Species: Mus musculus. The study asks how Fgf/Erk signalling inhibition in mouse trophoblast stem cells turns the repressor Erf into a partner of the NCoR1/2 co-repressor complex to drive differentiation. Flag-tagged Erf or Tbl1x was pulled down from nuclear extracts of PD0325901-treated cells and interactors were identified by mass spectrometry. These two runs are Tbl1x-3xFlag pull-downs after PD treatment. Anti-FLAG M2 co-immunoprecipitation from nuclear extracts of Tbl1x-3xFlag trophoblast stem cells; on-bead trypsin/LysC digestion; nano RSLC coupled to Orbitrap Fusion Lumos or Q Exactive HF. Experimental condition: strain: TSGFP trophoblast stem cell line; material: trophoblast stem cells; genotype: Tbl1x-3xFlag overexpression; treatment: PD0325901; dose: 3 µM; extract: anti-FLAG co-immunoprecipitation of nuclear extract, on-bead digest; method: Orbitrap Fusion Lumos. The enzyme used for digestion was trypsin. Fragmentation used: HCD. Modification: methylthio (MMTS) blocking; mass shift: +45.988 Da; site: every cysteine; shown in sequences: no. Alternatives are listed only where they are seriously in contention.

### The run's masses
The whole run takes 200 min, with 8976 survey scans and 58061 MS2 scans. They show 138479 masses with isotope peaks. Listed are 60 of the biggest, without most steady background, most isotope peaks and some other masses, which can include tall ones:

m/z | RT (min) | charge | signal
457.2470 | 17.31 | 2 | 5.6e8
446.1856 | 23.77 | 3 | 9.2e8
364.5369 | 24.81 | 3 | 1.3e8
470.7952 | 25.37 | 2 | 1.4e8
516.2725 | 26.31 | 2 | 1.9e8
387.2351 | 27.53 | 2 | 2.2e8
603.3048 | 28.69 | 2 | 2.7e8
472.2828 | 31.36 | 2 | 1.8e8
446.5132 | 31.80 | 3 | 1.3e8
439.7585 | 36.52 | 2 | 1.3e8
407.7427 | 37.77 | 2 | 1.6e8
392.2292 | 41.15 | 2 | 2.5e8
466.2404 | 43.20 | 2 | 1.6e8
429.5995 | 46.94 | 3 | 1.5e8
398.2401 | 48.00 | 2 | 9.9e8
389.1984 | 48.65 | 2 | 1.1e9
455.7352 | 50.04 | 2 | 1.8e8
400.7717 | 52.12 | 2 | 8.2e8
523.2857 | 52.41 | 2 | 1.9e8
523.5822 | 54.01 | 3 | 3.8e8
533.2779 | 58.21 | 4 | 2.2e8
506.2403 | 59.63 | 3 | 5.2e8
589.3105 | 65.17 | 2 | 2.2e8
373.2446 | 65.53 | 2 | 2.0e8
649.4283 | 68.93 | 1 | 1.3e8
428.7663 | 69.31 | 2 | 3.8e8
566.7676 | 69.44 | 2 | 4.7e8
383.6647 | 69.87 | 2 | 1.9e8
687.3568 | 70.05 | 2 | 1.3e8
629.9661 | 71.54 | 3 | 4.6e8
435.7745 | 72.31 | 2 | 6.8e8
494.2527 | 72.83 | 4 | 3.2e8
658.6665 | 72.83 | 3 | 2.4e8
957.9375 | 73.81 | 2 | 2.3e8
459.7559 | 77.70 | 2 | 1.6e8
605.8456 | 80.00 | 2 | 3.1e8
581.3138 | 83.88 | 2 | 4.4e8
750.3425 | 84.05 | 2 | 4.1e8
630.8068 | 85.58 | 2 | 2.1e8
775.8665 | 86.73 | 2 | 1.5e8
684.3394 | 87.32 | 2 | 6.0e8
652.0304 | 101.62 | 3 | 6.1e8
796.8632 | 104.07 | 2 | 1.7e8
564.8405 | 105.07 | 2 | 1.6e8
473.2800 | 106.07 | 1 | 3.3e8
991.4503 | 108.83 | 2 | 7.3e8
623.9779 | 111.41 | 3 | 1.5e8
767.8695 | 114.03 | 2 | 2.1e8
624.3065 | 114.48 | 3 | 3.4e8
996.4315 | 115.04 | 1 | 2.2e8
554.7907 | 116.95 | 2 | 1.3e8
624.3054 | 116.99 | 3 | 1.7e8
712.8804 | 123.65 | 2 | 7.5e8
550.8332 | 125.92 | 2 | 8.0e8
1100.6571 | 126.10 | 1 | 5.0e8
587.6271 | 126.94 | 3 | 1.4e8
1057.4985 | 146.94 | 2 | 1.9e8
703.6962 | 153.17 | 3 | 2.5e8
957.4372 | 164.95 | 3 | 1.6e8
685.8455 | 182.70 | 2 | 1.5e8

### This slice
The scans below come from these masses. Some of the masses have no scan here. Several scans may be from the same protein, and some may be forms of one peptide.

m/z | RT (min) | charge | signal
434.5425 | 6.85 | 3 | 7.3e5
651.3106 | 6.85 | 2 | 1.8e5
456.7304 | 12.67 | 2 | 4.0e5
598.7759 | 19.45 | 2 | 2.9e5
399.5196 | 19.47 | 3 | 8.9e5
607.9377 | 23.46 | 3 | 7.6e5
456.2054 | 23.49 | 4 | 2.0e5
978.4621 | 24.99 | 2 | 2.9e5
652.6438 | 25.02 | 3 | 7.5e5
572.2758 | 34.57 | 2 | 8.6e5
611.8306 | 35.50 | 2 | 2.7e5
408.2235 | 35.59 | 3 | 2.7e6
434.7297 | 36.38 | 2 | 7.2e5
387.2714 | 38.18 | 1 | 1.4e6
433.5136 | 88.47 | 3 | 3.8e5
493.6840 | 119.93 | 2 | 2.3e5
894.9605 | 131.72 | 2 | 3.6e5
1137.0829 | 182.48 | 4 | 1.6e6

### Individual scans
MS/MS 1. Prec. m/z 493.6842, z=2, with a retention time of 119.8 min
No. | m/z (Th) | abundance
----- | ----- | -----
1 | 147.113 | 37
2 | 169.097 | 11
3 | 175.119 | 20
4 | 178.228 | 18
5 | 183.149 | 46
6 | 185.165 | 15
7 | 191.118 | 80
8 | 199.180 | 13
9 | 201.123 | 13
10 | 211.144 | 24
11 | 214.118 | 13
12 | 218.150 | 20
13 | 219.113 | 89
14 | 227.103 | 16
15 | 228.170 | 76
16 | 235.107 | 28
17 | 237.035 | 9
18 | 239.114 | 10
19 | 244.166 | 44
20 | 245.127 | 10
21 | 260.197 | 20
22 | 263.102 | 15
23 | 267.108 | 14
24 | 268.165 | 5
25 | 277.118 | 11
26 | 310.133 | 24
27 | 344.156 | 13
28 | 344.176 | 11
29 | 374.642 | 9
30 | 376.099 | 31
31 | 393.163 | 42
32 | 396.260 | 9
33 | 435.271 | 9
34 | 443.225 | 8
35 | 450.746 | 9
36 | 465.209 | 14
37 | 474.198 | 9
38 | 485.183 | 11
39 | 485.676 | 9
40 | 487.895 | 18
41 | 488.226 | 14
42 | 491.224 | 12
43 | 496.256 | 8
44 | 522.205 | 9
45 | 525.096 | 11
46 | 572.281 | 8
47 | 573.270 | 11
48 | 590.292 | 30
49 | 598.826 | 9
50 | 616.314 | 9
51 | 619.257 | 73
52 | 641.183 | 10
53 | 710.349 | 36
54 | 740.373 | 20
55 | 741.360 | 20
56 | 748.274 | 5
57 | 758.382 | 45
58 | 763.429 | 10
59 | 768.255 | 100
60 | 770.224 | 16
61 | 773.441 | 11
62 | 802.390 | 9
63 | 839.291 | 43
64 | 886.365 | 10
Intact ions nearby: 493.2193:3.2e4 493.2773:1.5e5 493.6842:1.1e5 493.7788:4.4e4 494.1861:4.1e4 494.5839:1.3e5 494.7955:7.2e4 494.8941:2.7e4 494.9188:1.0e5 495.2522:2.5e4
Likeliest peptide: FACPECPK
Chance of being right: 0.99
From: Transcription factor Sp1 (Sp1, O89090)
Assignments: y1 at 147.113; a2 at 191.118; b2 at 219.113; y2 at 244.166; y5^2+ at 310.133; internal-CPE at 376.099; y3 at 393.163; y4 at 522.205; internal-CPEC at 525.096; y5 at 619.257; y6 at 768.255; y7 at 839.291

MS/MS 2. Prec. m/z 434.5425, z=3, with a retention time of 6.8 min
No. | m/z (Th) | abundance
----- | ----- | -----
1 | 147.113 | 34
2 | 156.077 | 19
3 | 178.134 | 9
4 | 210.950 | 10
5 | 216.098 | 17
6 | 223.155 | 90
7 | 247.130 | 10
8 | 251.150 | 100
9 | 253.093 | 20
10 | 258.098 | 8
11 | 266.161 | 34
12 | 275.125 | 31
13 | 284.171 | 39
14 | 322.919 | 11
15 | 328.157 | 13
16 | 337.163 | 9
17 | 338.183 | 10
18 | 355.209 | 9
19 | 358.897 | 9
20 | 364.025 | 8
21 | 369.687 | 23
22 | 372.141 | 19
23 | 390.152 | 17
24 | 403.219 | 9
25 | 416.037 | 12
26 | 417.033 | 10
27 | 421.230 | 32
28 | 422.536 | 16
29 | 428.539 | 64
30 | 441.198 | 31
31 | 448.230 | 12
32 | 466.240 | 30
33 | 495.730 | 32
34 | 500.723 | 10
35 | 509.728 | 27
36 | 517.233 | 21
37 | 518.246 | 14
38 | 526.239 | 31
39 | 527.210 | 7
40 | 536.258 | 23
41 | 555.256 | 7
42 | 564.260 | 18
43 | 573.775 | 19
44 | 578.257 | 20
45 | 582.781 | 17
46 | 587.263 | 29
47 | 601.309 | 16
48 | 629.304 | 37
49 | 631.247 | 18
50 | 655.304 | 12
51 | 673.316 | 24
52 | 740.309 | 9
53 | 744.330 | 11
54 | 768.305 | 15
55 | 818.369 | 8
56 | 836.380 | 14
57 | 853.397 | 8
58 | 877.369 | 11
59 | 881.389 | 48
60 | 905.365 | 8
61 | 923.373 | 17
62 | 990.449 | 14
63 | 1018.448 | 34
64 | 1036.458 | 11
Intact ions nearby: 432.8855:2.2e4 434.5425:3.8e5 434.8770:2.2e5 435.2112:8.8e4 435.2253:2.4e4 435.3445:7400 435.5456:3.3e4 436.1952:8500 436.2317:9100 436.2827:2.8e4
Likeliest peptide: HLSQYHDHHK
Chance of being right: 0.99
From: Chromodomain-helicase-DNA-binding protein 1 (Chd1, P40201)
Assignments: y1 at 147.113; internal-SQ at 216.098; a2 at 223.155; internal-HH-28 at 247.130; b2 at 251.150; internal-HD at 253.093; y2-18 at 266.161; internal-HH at 275.125; y2 at 284.171; y5-18^2+ at 328.157; y5^2+ at 337.163; b3 at 338.183; internal-HDH at 390.152; y3-18 at 403.219; y3 at 421.230; parent-18^3+ at 428.539; b7^2+ at 441.198; b4-18 at 448.230; b4 at 466.240; b8-18^2+ at 500.723; b8^2+ at 509.728; y8-18^2+ at 517.233; y4-18 at 518.246; y8^2+ at 526.239; internal-HDHH at 527.210; y4 at 536.258; y9-18^2+ at 573.775; b9^2+ at 578.257; y9^2+ at 582.781; a5 at 601.309; b5 at 629.304; y5-18 at 655.304; y5 at 673.316; y6-18 at 818.369; y6 at 836.380; a7 at 853.397; b7 at 881.389; a8 at 990.449; b8 at 1018.448

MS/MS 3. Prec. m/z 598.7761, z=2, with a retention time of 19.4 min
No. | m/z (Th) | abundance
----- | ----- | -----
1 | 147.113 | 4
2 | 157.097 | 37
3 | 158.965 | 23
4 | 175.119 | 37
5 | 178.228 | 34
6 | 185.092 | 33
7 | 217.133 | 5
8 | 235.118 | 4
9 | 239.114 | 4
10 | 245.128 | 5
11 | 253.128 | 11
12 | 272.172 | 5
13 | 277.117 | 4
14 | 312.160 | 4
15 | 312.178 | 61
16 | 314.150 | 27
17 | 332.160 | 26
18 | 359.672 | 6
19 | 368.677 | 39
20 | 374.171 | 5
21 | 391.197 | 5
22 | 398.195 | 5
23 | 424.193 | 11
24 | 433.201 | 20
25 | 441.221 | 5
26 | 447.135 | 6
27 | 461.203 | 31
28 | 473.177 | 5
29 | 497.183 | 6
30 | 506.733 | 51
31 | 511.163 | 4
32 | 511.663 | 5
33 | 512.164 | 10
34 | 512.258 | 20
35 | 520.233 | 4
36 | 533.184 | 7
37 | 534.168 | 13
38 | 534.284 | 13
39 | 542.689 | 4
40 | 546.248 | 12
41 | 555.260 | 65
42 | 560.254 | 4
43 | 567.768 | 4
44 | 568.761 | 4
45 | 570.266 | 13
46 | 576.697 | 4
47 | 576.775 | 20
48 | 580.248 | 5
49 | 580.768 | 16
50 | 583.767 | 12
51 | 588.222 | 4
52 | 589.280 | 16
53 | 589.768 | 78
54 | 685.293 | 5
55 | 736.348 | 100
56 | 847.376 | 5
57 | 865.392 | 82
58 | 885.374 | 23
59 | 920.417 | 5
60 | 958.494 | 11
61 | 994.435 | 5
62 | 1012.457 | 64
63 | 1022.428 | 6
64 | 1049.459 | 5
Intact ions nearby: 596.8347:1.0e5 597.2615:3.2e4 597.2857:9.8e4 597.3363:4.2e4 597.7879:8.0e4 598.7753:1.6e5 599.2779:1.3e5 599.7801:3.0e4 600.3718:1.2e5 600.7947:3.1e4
Likeliest peptide: SPFEHSAEHR
Chance of being right: 0.99
From: Chromodomain-helicase-DNA-binding protein 1 (Chd1, P40201)
Assignments: a2 at 157.097; y1 at 175.119; b2 at 185.092; internal-PF-28 at 217.133; internal-PF at 245.128; internal-FE at 277.117; y2 at 312.178; b3-18 at 314.150; b3 at 332.160; y6-18^2+ at 359.672; y6^2+ at 368.677; internal-PFE at 374.171; y3-17 at 424.193; y7^2+ at 433.201; y3 at 441.221; b4 at 461.203; y8^2+ at 506.733; y4 at 512.258; y9^2+ at 555.260; b5-18 at 580.248; parent-18^2+ at 589.768; b6 at 685.293; y6 at 736.348; y7-18 at 847.376; y7 at 865.392; b8 at 885.374; a9 at 994.435; y8 at 1012.457; b9 at 1022.428

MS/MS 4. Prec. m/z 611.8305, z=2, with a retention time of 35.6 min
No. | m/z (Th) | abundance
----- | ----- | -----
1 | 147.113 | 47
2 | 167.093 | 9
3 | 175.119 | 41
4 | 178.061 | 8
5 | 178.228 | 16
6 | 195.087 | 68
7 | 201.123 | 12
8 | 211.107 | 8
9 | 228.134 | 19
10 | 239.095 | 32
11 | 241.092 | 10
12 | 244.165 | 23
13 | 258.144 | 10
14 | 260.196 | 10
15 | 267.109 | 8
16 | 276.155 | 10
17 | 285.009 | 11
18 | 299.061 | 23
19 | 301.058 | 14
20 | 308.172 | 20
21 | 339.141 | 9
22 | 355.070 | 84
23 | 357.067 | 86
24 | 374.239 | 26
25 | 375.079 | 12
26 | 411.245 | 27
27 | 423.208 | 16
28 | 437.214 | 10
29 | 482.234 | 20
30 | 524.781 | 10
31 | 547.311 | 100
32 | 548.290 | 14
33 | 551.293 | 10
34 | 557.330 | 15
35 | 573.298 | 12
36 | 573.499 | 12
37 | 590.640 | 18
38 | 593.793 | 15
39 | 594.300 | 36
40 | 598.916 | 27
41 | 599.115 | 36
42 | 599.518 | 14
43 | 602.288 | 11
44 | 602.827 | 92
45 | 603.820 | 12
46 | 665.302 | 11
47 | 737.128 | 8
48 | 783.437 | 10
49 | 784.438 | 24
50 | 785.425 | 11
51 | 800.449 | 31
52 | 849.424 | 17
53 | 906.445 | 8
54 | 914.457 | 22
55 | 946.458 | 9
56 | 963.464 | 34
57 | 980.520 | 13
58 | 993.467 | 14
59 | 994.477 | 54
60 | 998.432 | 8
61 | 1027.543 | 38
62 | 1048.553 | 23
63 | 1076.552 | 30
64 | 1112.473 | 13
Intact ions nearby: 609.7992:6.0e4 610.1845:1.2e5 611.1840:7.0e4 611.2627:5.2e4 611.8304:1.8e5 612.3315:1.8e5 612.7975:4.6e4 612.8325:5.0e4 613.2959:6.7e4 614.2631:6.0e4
Likeliest peptide: EHRPSLEGGLK
Chance of being right: 0.99
From: Chromodomain-helicase-DNA-binding protein 1 (Chd1, P40201)
Assignments: y1 at 147.113; internal-GGL at 228.134; y2 at 260.196; b2 at 267.109; y4 at 374.239; b3 at 423.208; b9^2+ at 482.234; y10^2+ at 547.311; parent-18^2+ at 602.827; y8-17 at 783.437; y8 at 800.449; b7 at 849.424; b8 at 906.445; b9 at 963.464; a10 at 1048.553; b10 at 1076.552

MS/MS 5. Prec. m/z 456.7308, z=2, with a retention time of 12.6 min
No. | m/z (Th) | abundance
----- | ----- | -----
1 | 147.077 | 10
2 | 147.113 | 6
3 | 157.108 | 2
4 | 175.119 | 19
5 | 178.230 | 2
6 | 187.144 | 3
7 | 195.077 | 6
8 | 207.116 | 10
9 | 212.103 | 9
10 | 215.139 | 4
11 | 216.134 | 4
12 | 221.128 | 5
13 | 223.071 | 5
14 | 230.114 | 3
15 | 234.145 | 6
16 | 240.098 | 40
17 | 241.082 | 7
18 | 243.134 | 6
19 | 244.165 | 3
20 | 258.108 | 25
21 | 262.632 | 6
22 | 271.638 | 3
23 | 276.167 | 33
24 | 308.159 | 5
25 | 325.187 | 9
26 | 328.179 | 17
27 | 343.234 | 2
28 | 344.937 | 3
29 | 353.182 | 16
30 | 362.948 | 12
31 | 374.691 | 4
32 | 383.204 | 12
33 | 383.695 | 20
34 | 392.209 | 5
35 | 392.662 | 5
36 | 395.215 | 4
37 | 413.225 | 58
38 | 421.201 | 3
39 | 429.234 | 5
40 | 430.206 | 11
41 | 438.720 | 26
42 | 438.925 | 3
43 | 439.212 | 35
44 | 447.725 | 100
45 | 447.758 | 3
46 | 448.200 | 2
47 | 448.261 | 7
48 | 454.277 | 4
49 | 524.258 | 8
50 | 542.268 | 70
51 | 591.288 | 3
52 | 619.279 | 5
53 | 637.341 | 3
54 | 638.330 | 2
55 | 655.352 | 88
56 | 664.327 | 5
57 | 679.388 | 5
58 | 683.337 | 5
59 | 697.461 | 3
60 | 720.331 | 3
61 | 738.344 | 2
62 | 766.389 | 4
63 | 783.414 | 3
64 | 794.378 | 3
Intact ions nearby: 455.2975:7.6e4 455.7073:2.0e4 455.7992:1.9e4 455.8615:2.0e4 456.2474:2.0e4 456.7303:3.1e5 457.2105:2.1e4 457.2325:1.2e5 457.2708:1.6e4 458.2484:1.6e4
Likeliest peptide: EQLEHTR
Chance of being right: 0.99
From: Chromodomain-helicase-DNA-binding protein 1 (Chd1, P40201) (or a close relative)
Assignments: y1-18 at 157.108; y1 at 175.119; internal-LE-28 at 215.139; a2 at 230.114; b2-18 at 240.098; b2-17 at 241.082; internal-LE at 243.134; b2 at 258.108; y4-18^2+ at 262.632; y4^2+ at 271.638; y2 at 276.167; y5^2+ at 328.179; b3-18 at 353.182; y6-18^2+ at 383.204; y6-17^2+ at 383.695; y6^2+ at 392.209; y3-18 at 395.215; y3 at 413.225; parent-18^2+ at 447.725; y4-18 at 524.258; y4 at 542.268; b5-18 at 619.279; y5-18 at 637.341; y5-17 at 638.330; y5 at 655.352; b6-18 at 720.331; b6 at 738.344; y6-17 at 766.389; y6 at 783.414

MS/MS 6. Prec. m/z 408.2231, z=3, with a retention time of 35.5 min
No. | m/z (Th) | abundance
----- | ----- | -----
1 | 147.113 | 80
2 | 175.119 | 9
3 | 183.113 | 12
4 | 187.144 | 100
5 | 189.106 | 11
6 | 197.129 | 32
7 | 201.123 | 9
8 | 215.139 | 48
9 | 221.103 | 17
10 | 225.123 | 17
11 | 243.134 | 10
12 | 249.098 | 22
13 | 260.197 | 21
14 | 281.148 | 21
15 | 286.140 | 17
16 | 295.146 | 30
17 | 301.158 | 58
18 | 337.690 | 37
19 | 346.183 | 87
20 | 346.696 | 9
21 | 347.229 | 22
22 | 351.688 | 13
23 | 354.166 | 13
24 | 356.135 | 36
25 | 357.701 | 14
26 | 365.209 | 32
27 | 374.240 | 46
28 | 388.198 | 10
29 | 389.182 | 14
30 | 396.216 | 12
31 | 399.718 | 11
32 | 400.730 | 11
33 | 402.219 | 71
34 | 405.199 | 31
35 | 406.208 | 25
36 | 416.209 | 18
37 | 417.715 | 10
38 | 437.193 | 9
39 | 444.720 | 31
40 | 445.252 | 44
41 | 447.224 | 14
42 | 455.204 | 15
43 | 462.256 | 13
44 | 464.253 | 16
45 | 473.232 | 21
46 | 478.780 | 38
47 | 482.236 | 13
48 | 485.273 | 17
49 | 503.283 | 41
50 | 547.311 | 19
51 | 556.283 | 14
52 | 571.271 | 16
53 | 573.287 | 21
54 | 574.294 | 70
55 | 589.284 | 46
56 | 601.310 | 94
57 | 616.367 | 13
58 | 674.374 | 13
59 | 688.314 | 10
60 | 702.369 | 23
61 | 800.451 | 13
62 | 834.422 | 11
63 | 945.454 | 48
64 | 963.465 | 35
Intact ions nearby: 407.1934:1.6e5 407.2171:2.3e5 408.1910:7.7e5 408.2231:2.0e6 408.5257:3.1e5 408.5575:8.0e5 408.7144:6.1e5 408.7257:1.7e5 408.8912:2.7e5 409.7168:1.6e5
Same neutral mass as scan 4, at another charge and at about the same time. Recurring here: that scan's b9, b9^2+, y1, y2, y4, y8 and y10^2+.
Likeliest peptide: EHRPSLEGGLK
Chance of being right: 0.99
From: Chromodomain-helicase-DNA-binding protein 1 (Chd1, P40201)
Assignments: y1 at 147.113; internal-SL-18 at 183.113; internal-SL at 201.123; internal-LE-28 at 215.139; internal-LE-18 at 225.123; internal-LE at 243.134; b2-18 at 249.098; y2 at 260.197; b5-18^2+ at 295.146; b6-18^2+ at 351.688; y10^3+ at 365.209; y4 at 374.240; y8^2+ at 400.730; parent-18^3+ at 402.219; b3-18 at 405.199; b7-18^2+ at 416.209; b8-18^2+ at 444.720; b9-18^2+ at 473.232; y9^2+ at 478.780; b9^2+ at 482.236; y5-18 at 485.273; y5 at 503.283; y10^2+ at 547.311; b5-18 at 589.284; y6 at 616.367; b6-18 at 702.369; y8 at 800.451; b9-18 at 945.454; b9 at 963.465

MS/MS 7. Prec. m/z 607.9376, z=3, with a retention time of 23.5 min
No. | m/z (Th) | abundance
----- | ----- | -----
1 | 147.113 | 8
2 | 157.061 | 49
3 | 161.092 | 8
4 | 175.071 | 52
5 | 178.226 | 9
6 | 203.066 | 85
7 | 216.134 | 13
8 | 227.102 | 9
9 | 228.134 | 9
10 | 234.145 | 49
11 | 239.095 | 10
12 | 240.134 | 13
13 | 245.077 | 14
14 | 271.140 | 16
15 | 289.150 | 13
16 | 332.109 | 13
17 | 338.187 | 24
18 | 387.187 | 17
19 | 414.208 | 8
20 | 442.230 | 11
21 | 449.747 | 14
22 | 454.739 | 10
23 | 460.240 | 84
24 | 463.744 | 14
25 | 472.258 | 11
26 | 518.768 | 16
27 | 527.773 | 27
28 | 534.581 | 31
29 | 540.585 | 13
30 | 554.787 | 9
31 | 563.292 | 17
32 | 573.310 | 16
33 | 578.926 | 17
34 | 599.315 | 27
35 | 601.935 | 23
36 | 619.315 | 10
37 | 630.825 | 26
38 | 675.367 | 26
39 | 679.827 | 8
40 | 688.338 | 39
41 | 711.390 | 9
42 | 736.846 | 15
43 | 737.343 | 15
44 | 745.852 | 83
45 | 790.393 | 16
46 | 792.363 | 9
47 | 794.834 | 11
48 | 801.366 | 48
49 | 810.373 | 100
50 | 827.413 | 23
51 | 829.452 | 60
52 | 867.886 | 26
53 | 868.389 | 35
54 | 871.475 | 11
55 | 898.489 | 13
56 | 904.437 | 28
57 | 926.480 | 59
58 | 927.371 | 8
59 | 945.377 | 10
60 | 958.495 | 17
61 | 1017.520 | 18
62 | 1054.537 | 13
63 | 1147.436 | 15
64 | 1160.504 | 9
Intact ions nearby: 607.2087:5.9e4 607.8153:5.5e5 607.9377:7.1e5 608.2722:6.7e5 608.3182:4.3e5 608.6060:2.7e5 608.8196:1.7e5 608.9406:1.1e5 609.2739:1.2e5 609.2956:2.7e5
Likeliest peptide: SDEDDDKLNDSKPESK
Chance of being right: 0.99
From: Chromodomain-helicase-DNA-binding protein 1 (Chd1, P40201)
Assignments: y1 at 147.113; a2 at 175.071; b2 at 203.066; y2-18 at 216.134; internal-PE at 227.102; internal-LN at 228.134; y2 at 234.145; internal-DE at 245.077; b3 at 332.109; y6^2+ at 338.187; y7-17^2+ at 387.187; y4-18 at 442.230; y4 at 460.240; y14^3+ at 540.585; y10^2+ at 573.310; y15^3+ at 578.926; parent-18^3+ at 601.935; y11^2+ at 630.825; y6 at 675.367; y12-17^2+ at 679.827; y12^2+ at 688.338; y13-18^2+ at 736.846; y13-17^2+ at 737.343; y13^2+ at 745.852; y7 at 790.393; b14^2+ at 794.834; y14-18^2+ at 801.366; y14^2+ at 810.373; y15^2+ at 867.886; y15^2+ 13C at 868.389; y8 at 904.437; y9 at 1017.520; b10 at 1147.436

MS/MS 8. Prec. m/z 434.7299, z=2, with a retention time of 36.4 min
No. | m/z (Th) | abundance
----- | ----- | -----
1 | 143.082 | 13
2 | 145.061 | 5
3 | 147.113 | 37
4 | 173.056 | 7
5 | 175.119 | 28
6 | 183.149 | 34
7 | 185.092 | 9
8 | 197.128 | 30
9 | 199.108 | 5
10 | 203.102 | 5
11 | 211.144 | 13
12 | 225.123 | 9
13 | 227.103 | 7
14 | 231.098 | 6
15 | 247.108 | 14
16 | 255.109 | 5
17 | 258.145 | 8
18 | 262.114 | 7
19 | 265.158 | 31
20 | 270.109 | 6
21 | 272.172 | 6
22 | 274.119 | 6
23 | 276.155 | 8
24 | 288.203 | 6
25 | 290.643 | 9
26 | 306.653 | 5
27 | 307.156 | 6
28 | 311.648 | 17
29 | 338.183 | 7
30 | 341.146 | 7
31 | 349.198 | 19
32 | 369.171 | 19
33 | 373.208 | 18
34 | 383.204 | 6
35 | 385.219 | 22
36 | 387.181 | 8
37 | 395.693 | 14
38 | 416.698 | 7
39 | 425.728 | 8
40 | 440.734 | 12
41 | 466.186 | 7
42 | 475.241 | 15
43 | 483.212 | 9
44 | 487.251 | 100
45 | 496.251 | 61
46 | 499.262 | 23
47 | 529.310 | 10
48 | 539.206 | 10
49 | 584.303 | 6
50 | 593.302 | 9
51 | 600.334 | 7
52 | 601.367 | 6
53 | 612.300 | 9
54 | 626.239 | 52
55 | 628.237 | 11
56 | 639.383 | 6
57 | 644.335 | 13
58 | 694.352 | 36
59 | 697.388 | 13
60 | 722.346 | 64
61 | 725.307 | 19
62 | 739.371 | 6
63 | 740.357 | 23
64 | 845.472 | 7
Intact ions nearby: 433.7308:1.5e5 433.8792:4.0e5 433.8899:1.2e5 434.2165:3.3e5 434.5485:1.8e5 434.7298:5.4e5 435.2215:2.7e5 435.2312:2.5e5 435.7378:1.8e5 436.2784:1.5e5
Likeliest peptide: [Gln->pyro-Glu]-QLDRPEK
Chance of being right: 0.99
From: Chromodomain-helicase-DNA-binding protein 1 (Chd1, P40201)
Assignments: y1 at 147.113; a2 at 197.128; b2 at 225.123; y2-18 at 258.145; y4^2+ at 265.158; y2 at 276.155; y3 at 373.208; internal-RPE at 383.204; internal-LDR at 385.219; parent-18^2+ at 425.728; b4 at 496.251; y4 at 529.310; b5 at 593.302; y5 at 644.335; a6 at 694.352; b6 at 722.346

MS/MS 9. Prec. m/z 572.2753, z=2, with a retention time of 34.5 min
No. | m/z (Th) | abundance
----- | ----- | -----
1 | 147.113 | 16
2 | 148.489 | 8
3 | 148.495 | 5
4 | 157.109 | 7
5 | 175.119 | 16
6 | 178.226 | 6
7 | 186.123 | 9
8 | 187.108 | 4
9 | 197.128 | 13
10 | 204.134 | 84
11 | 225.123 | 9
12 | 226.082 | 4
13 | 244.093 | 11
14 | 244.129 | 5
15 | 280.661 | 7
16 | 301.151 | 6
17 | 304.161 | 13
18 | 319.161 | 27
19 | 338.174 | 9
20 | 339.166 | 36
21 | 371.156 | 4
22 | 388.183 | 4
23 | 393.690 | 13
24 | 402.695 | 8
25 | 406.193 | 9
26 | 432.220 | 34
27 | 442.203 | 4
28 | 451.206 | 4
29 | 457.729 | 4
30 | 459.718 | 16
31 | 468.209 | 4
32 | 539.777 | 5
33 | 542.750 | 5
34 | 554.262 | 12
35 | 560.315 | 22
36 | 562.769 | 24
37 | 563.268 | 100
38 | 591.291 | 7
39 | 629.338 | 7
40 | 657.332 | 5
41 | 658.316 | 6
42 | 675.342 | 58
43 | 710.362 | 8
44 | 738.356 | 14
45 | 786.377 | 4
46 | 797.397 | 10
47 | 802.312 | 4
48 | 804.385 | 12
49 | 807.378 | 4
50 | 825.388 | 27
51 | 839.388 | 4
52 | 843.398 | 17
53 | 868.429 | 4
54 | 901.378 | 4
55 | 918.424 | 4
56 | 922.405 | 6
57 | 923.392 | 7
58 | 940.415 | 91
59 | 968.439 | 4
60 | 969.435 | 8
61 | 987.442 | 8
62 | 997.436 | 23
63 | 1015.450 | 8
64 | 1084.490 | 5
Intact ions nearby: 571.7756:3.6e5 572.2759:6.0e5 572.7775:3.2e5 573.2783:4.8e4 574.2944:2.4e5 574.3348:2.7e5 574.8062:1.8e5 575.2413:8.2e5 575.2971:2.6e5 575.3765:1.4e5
Likeliest peptide: RPYSSFSN[Deamidated]GK
Chance of being right: 0.99
From: Chromodomain-helicase-DNA-binding protein 1 (Chd1, P40201)
Assignments: y1 at 147.113; y2-18 at 186.123; y2-17 at 187.108; y2 at 204.134; y3-18 at 301.151; y3 at 319.161; y4-18 at 388.183; y4 at 406.193; parent-18^2+ at 563.268; b5 at 591.291; a6 at 710.362; b6 at 738.356; a7 at 797.397; b7-18 at 807.378; b7 at 825.388; b8-18 at 922.405; b8-17 at 923.392; b8 at 940.415; y9-18 at 969.435; y9 at 987.442; b9 at 997.436

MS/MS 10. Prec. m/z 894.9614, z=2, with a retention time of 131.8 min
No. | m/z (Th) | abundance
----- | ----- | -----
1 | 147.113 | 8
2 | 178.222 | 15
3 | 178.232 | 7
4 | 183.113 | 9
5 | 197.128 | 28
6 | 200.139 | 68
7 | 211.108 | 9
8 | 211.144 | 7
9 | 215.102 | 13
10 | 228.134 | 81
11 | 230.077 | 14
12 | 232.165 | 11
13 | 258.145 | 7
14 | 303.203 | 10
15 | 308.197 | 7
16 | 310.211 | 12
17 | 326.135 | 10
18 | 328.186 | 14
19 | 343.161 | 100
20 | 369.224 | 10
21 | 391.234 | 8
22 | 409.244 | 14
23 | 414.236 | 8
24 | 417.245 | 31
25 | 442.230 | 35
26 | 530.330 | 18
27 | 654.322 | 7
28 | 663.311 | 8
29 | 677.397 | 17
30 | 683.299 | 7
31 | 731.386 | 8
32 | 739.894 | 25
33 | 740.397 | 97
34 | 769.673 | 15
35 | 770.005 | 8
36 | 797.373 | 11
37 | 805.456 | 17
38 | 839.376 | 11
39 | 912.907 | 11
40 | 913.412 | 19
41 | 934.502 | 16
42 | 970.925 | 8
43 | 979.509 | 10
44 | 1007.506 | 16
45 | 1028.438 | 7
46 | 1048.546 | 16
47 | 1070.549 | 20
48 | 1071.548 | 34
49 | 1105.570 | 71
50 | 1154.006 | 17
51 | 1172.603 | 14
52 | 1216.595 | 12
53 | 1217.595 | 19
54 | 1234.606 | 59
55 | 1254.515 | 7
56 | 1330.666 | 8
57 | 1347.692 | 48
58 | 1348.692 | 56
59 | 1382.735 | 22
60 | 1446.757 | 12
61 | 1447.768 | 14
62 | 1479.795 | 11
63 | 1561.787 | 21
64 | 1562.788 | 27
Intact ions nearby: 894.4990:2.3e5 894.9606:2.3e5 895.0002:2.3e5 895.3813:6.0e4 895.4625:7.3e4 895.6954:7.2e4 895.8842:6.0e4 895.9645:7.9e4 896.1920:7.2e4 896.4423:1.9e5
Likeliest peptide: no confident match

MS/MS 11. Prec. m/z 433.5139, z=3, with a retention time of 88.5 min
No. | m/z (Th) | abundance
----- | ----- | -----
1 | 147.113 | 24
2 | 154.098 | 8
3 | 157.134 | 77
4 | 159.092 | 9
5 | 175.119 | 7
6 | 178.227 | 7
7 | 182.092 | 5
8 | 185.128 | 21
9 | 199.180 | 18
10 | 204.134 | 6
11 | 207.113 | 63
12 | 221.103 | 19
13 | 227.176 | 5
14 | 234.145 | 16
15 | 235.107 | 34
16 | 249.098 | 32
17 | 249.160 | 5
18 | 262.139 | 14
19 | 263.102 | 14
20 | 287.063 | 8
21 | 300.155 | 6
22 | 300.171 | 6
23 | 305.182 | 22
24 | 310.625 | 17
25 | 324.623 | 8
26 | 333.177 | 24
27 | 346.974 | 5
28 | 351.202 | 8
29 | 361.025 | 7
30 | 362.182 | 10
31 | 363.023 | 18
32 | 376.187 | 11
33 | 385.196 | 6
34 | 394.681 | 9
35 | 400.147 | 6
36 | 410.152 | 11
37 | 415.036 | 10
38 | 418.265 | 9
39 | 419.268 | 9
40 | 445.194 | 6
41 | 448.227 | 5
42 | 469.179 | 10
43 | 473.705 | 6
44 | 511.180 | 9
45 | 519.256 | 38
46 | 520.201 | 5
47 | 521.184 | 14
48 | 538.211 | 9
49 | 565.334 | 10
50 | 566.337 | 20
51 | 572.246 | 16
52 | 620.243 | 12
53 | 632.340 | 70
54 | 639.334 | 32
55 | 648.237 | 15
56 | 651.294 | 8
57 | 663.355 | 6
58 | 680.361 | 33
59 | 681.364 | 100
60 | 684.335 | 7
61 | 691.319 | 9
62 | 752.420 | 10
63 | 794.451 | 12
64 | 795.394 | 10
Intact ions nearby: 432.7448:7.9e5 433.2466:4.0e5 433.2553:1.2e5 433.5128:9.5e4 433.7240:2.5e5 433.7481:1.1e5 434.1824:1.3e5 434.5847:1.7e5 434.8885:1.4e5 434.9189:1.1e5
Likeliest peptide: [Gln->pyro-Glu]-QHICHIQGCGK
Chance of being right: 0.99
From: Transcription factor Sp1 (Sp1, O89090)
Assignments: y1 at 147.113; y2 at 204.134; a2 at 221.103; b2 at 249.098; b5^2+ at 324.623; b3 at 362.182; y7^2+ at 394.681; y4 at 410.152; b7^2+ at 445.194; y8^2+ at 469.179; b8^2+ at 473.705; b4 at 511.180; y5-17 at 521.184; y5 at 538.211; a5 at 620.243; b5 at 648.237; y6 at 651.294
Looks chimeric with: ALDFIASK/2 at m/z 432.74, with b2 at 185.128; y2 at 234.145; b3 at 300.155; y3 at 305.182; y4 at 418.265; y5 at 565.334; y6 at 680.361

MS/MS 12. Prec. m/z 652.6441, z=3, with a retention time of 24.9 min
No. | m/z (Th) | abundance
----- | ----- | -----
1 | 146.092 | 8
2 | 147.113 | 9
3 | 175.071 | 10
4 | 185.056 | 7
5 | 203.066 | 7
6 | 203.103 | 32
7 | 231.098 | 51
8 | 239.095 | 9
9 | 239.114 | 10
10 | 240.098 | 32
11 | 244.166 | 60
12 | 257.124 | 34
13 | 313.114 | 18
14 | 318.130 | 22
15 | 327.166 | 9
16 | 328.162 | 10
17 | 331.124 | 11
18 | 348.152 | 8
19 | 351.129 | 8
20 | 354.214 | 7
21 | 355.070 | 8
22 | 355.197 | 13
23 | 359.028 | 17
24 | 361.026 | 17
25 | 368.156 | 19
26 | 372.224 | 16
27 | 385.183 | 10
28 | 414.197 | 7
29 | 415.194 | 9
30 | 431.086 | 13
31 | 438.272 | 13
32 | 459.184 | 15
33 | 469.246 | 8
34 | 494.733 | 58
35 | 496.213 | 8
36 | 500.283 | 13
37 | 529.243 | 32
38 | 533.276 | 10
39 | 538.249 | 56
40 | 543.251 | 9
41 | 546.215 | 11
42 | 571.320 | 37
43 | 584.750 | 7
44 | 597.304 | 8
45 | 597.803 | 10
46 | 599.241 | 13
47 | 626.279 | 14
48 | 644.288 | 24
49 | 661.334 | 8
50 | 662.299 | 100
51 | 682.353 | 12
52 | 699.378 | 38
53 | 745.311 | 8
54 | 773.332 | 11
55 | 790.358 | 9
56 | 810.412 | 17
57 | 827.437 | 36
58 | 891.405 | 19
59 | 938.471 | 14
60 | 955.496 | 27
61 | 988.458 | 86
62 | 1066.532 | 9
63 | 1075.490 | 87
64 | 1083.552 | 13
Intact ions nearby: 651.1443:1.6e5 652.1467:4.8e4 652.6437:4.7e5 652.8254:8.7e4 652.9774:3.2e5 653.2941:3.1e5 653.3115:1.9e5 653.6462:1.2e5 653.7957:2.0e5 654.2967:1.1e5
Likeliest peptide: DSQQSAQQQQQQAQQPK
Chance of being right: 0.99
From: Cyclin-K (Ccnk, O88874)
Assignments: y1 at 147.113; a2 at 175.071; b2-18 at 185.056; b2 at 203.066; y2 at 244.166; b3-18 at 313.114; internal-AQQ at 328.162; b3 at 331.124; y3-18 at 354.214; y3-17 at 355.197; y3 at 372.224; internal-QQQ at 385.183; internal-QQSA at 415.194; b4 at 459.184; y4 at 500.283; b5 at 546.215; y5 at 571.320; b6-18 at 599.241; y6-17 at 682.353; y6 at 699.378; b7 at 745.311; y7-17 at 810.412; y7 at 827.437; y8-17 at 938.471; y8 at 955.496; y9-17 at 1066.532; y9 at 1083.552
Looks chimeric with: TESPTQPSDTDK/2 at m/z 653.29, with b2 at 231.098; b3 at 318.130; b6 at 644.288; y6 at 662.299; y7 at 790.358; y8 at 891.405; y9 at 988.458; y10 at 1075.490

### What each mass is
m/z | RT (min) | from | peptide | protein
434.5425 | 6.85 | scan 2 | HLSQYHDHHK | Chd1
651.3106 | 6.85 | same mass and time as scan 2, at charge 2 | HLSQYHDHHK | Chd1
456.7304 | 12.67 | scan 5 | EQLEHTR | Chd1 (or a close relative)
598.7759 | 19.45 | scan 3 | SPFEHSAEHR | Chd1
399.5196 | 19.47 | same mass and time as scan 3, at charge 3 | SPFEHSAEHR | Chd1
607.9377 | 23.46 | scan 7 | SDEDDDKLNDSKPESK | Chd1
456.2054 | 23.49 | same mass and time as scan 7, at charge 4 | SDEDDDKLNDSKPESK | Chd1
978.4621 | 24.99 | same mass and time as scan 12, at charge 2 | DSQQSAQQQQQQAQQPK | Ccnk
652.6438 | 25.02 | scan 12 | DSQQSAQQQQQQAQQPK | Ccnk
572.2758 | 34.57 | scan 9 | RPYSSFSN[Deamidated]GK | Chd1
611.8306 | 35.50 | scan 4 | EHRPSLEGGLK | Chd1
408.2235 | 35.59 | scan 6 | EHRPSLEGGLK | Chd1
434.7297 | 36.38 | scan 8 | [Gln->pyro-Glu]-QLDRPEK | Chd1
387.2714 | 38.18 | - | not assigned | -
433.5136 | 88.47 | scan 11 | [Gln->pyro-Glu]-QHICHIQGCGK | Sp1
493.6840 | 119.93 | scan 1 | FACPECPK | Sp1
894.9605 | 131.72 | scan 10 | not assigned | -
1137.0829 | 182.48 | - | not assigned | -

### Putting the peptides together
- Scans 1 and 11: 2 peptides of Transcription factor Sp1 (Sp1, O89090). These scans cover residues 626-636 and 687-694 of its 784 residues.
- Scans 2, 3, 4, 5, 6, 7, 8 and 9: 7 peptides of Chromodomain-helicase-DNA-binding protein 1 (Chd1, P40201). These scans cover residues 1363-1378, 1430-1436, 1442-1448, 1550-1559, 1575-1584, 1615-1625 and 1690-1699 of its 1711 residues. 1 of the peptides could also come from a close relative.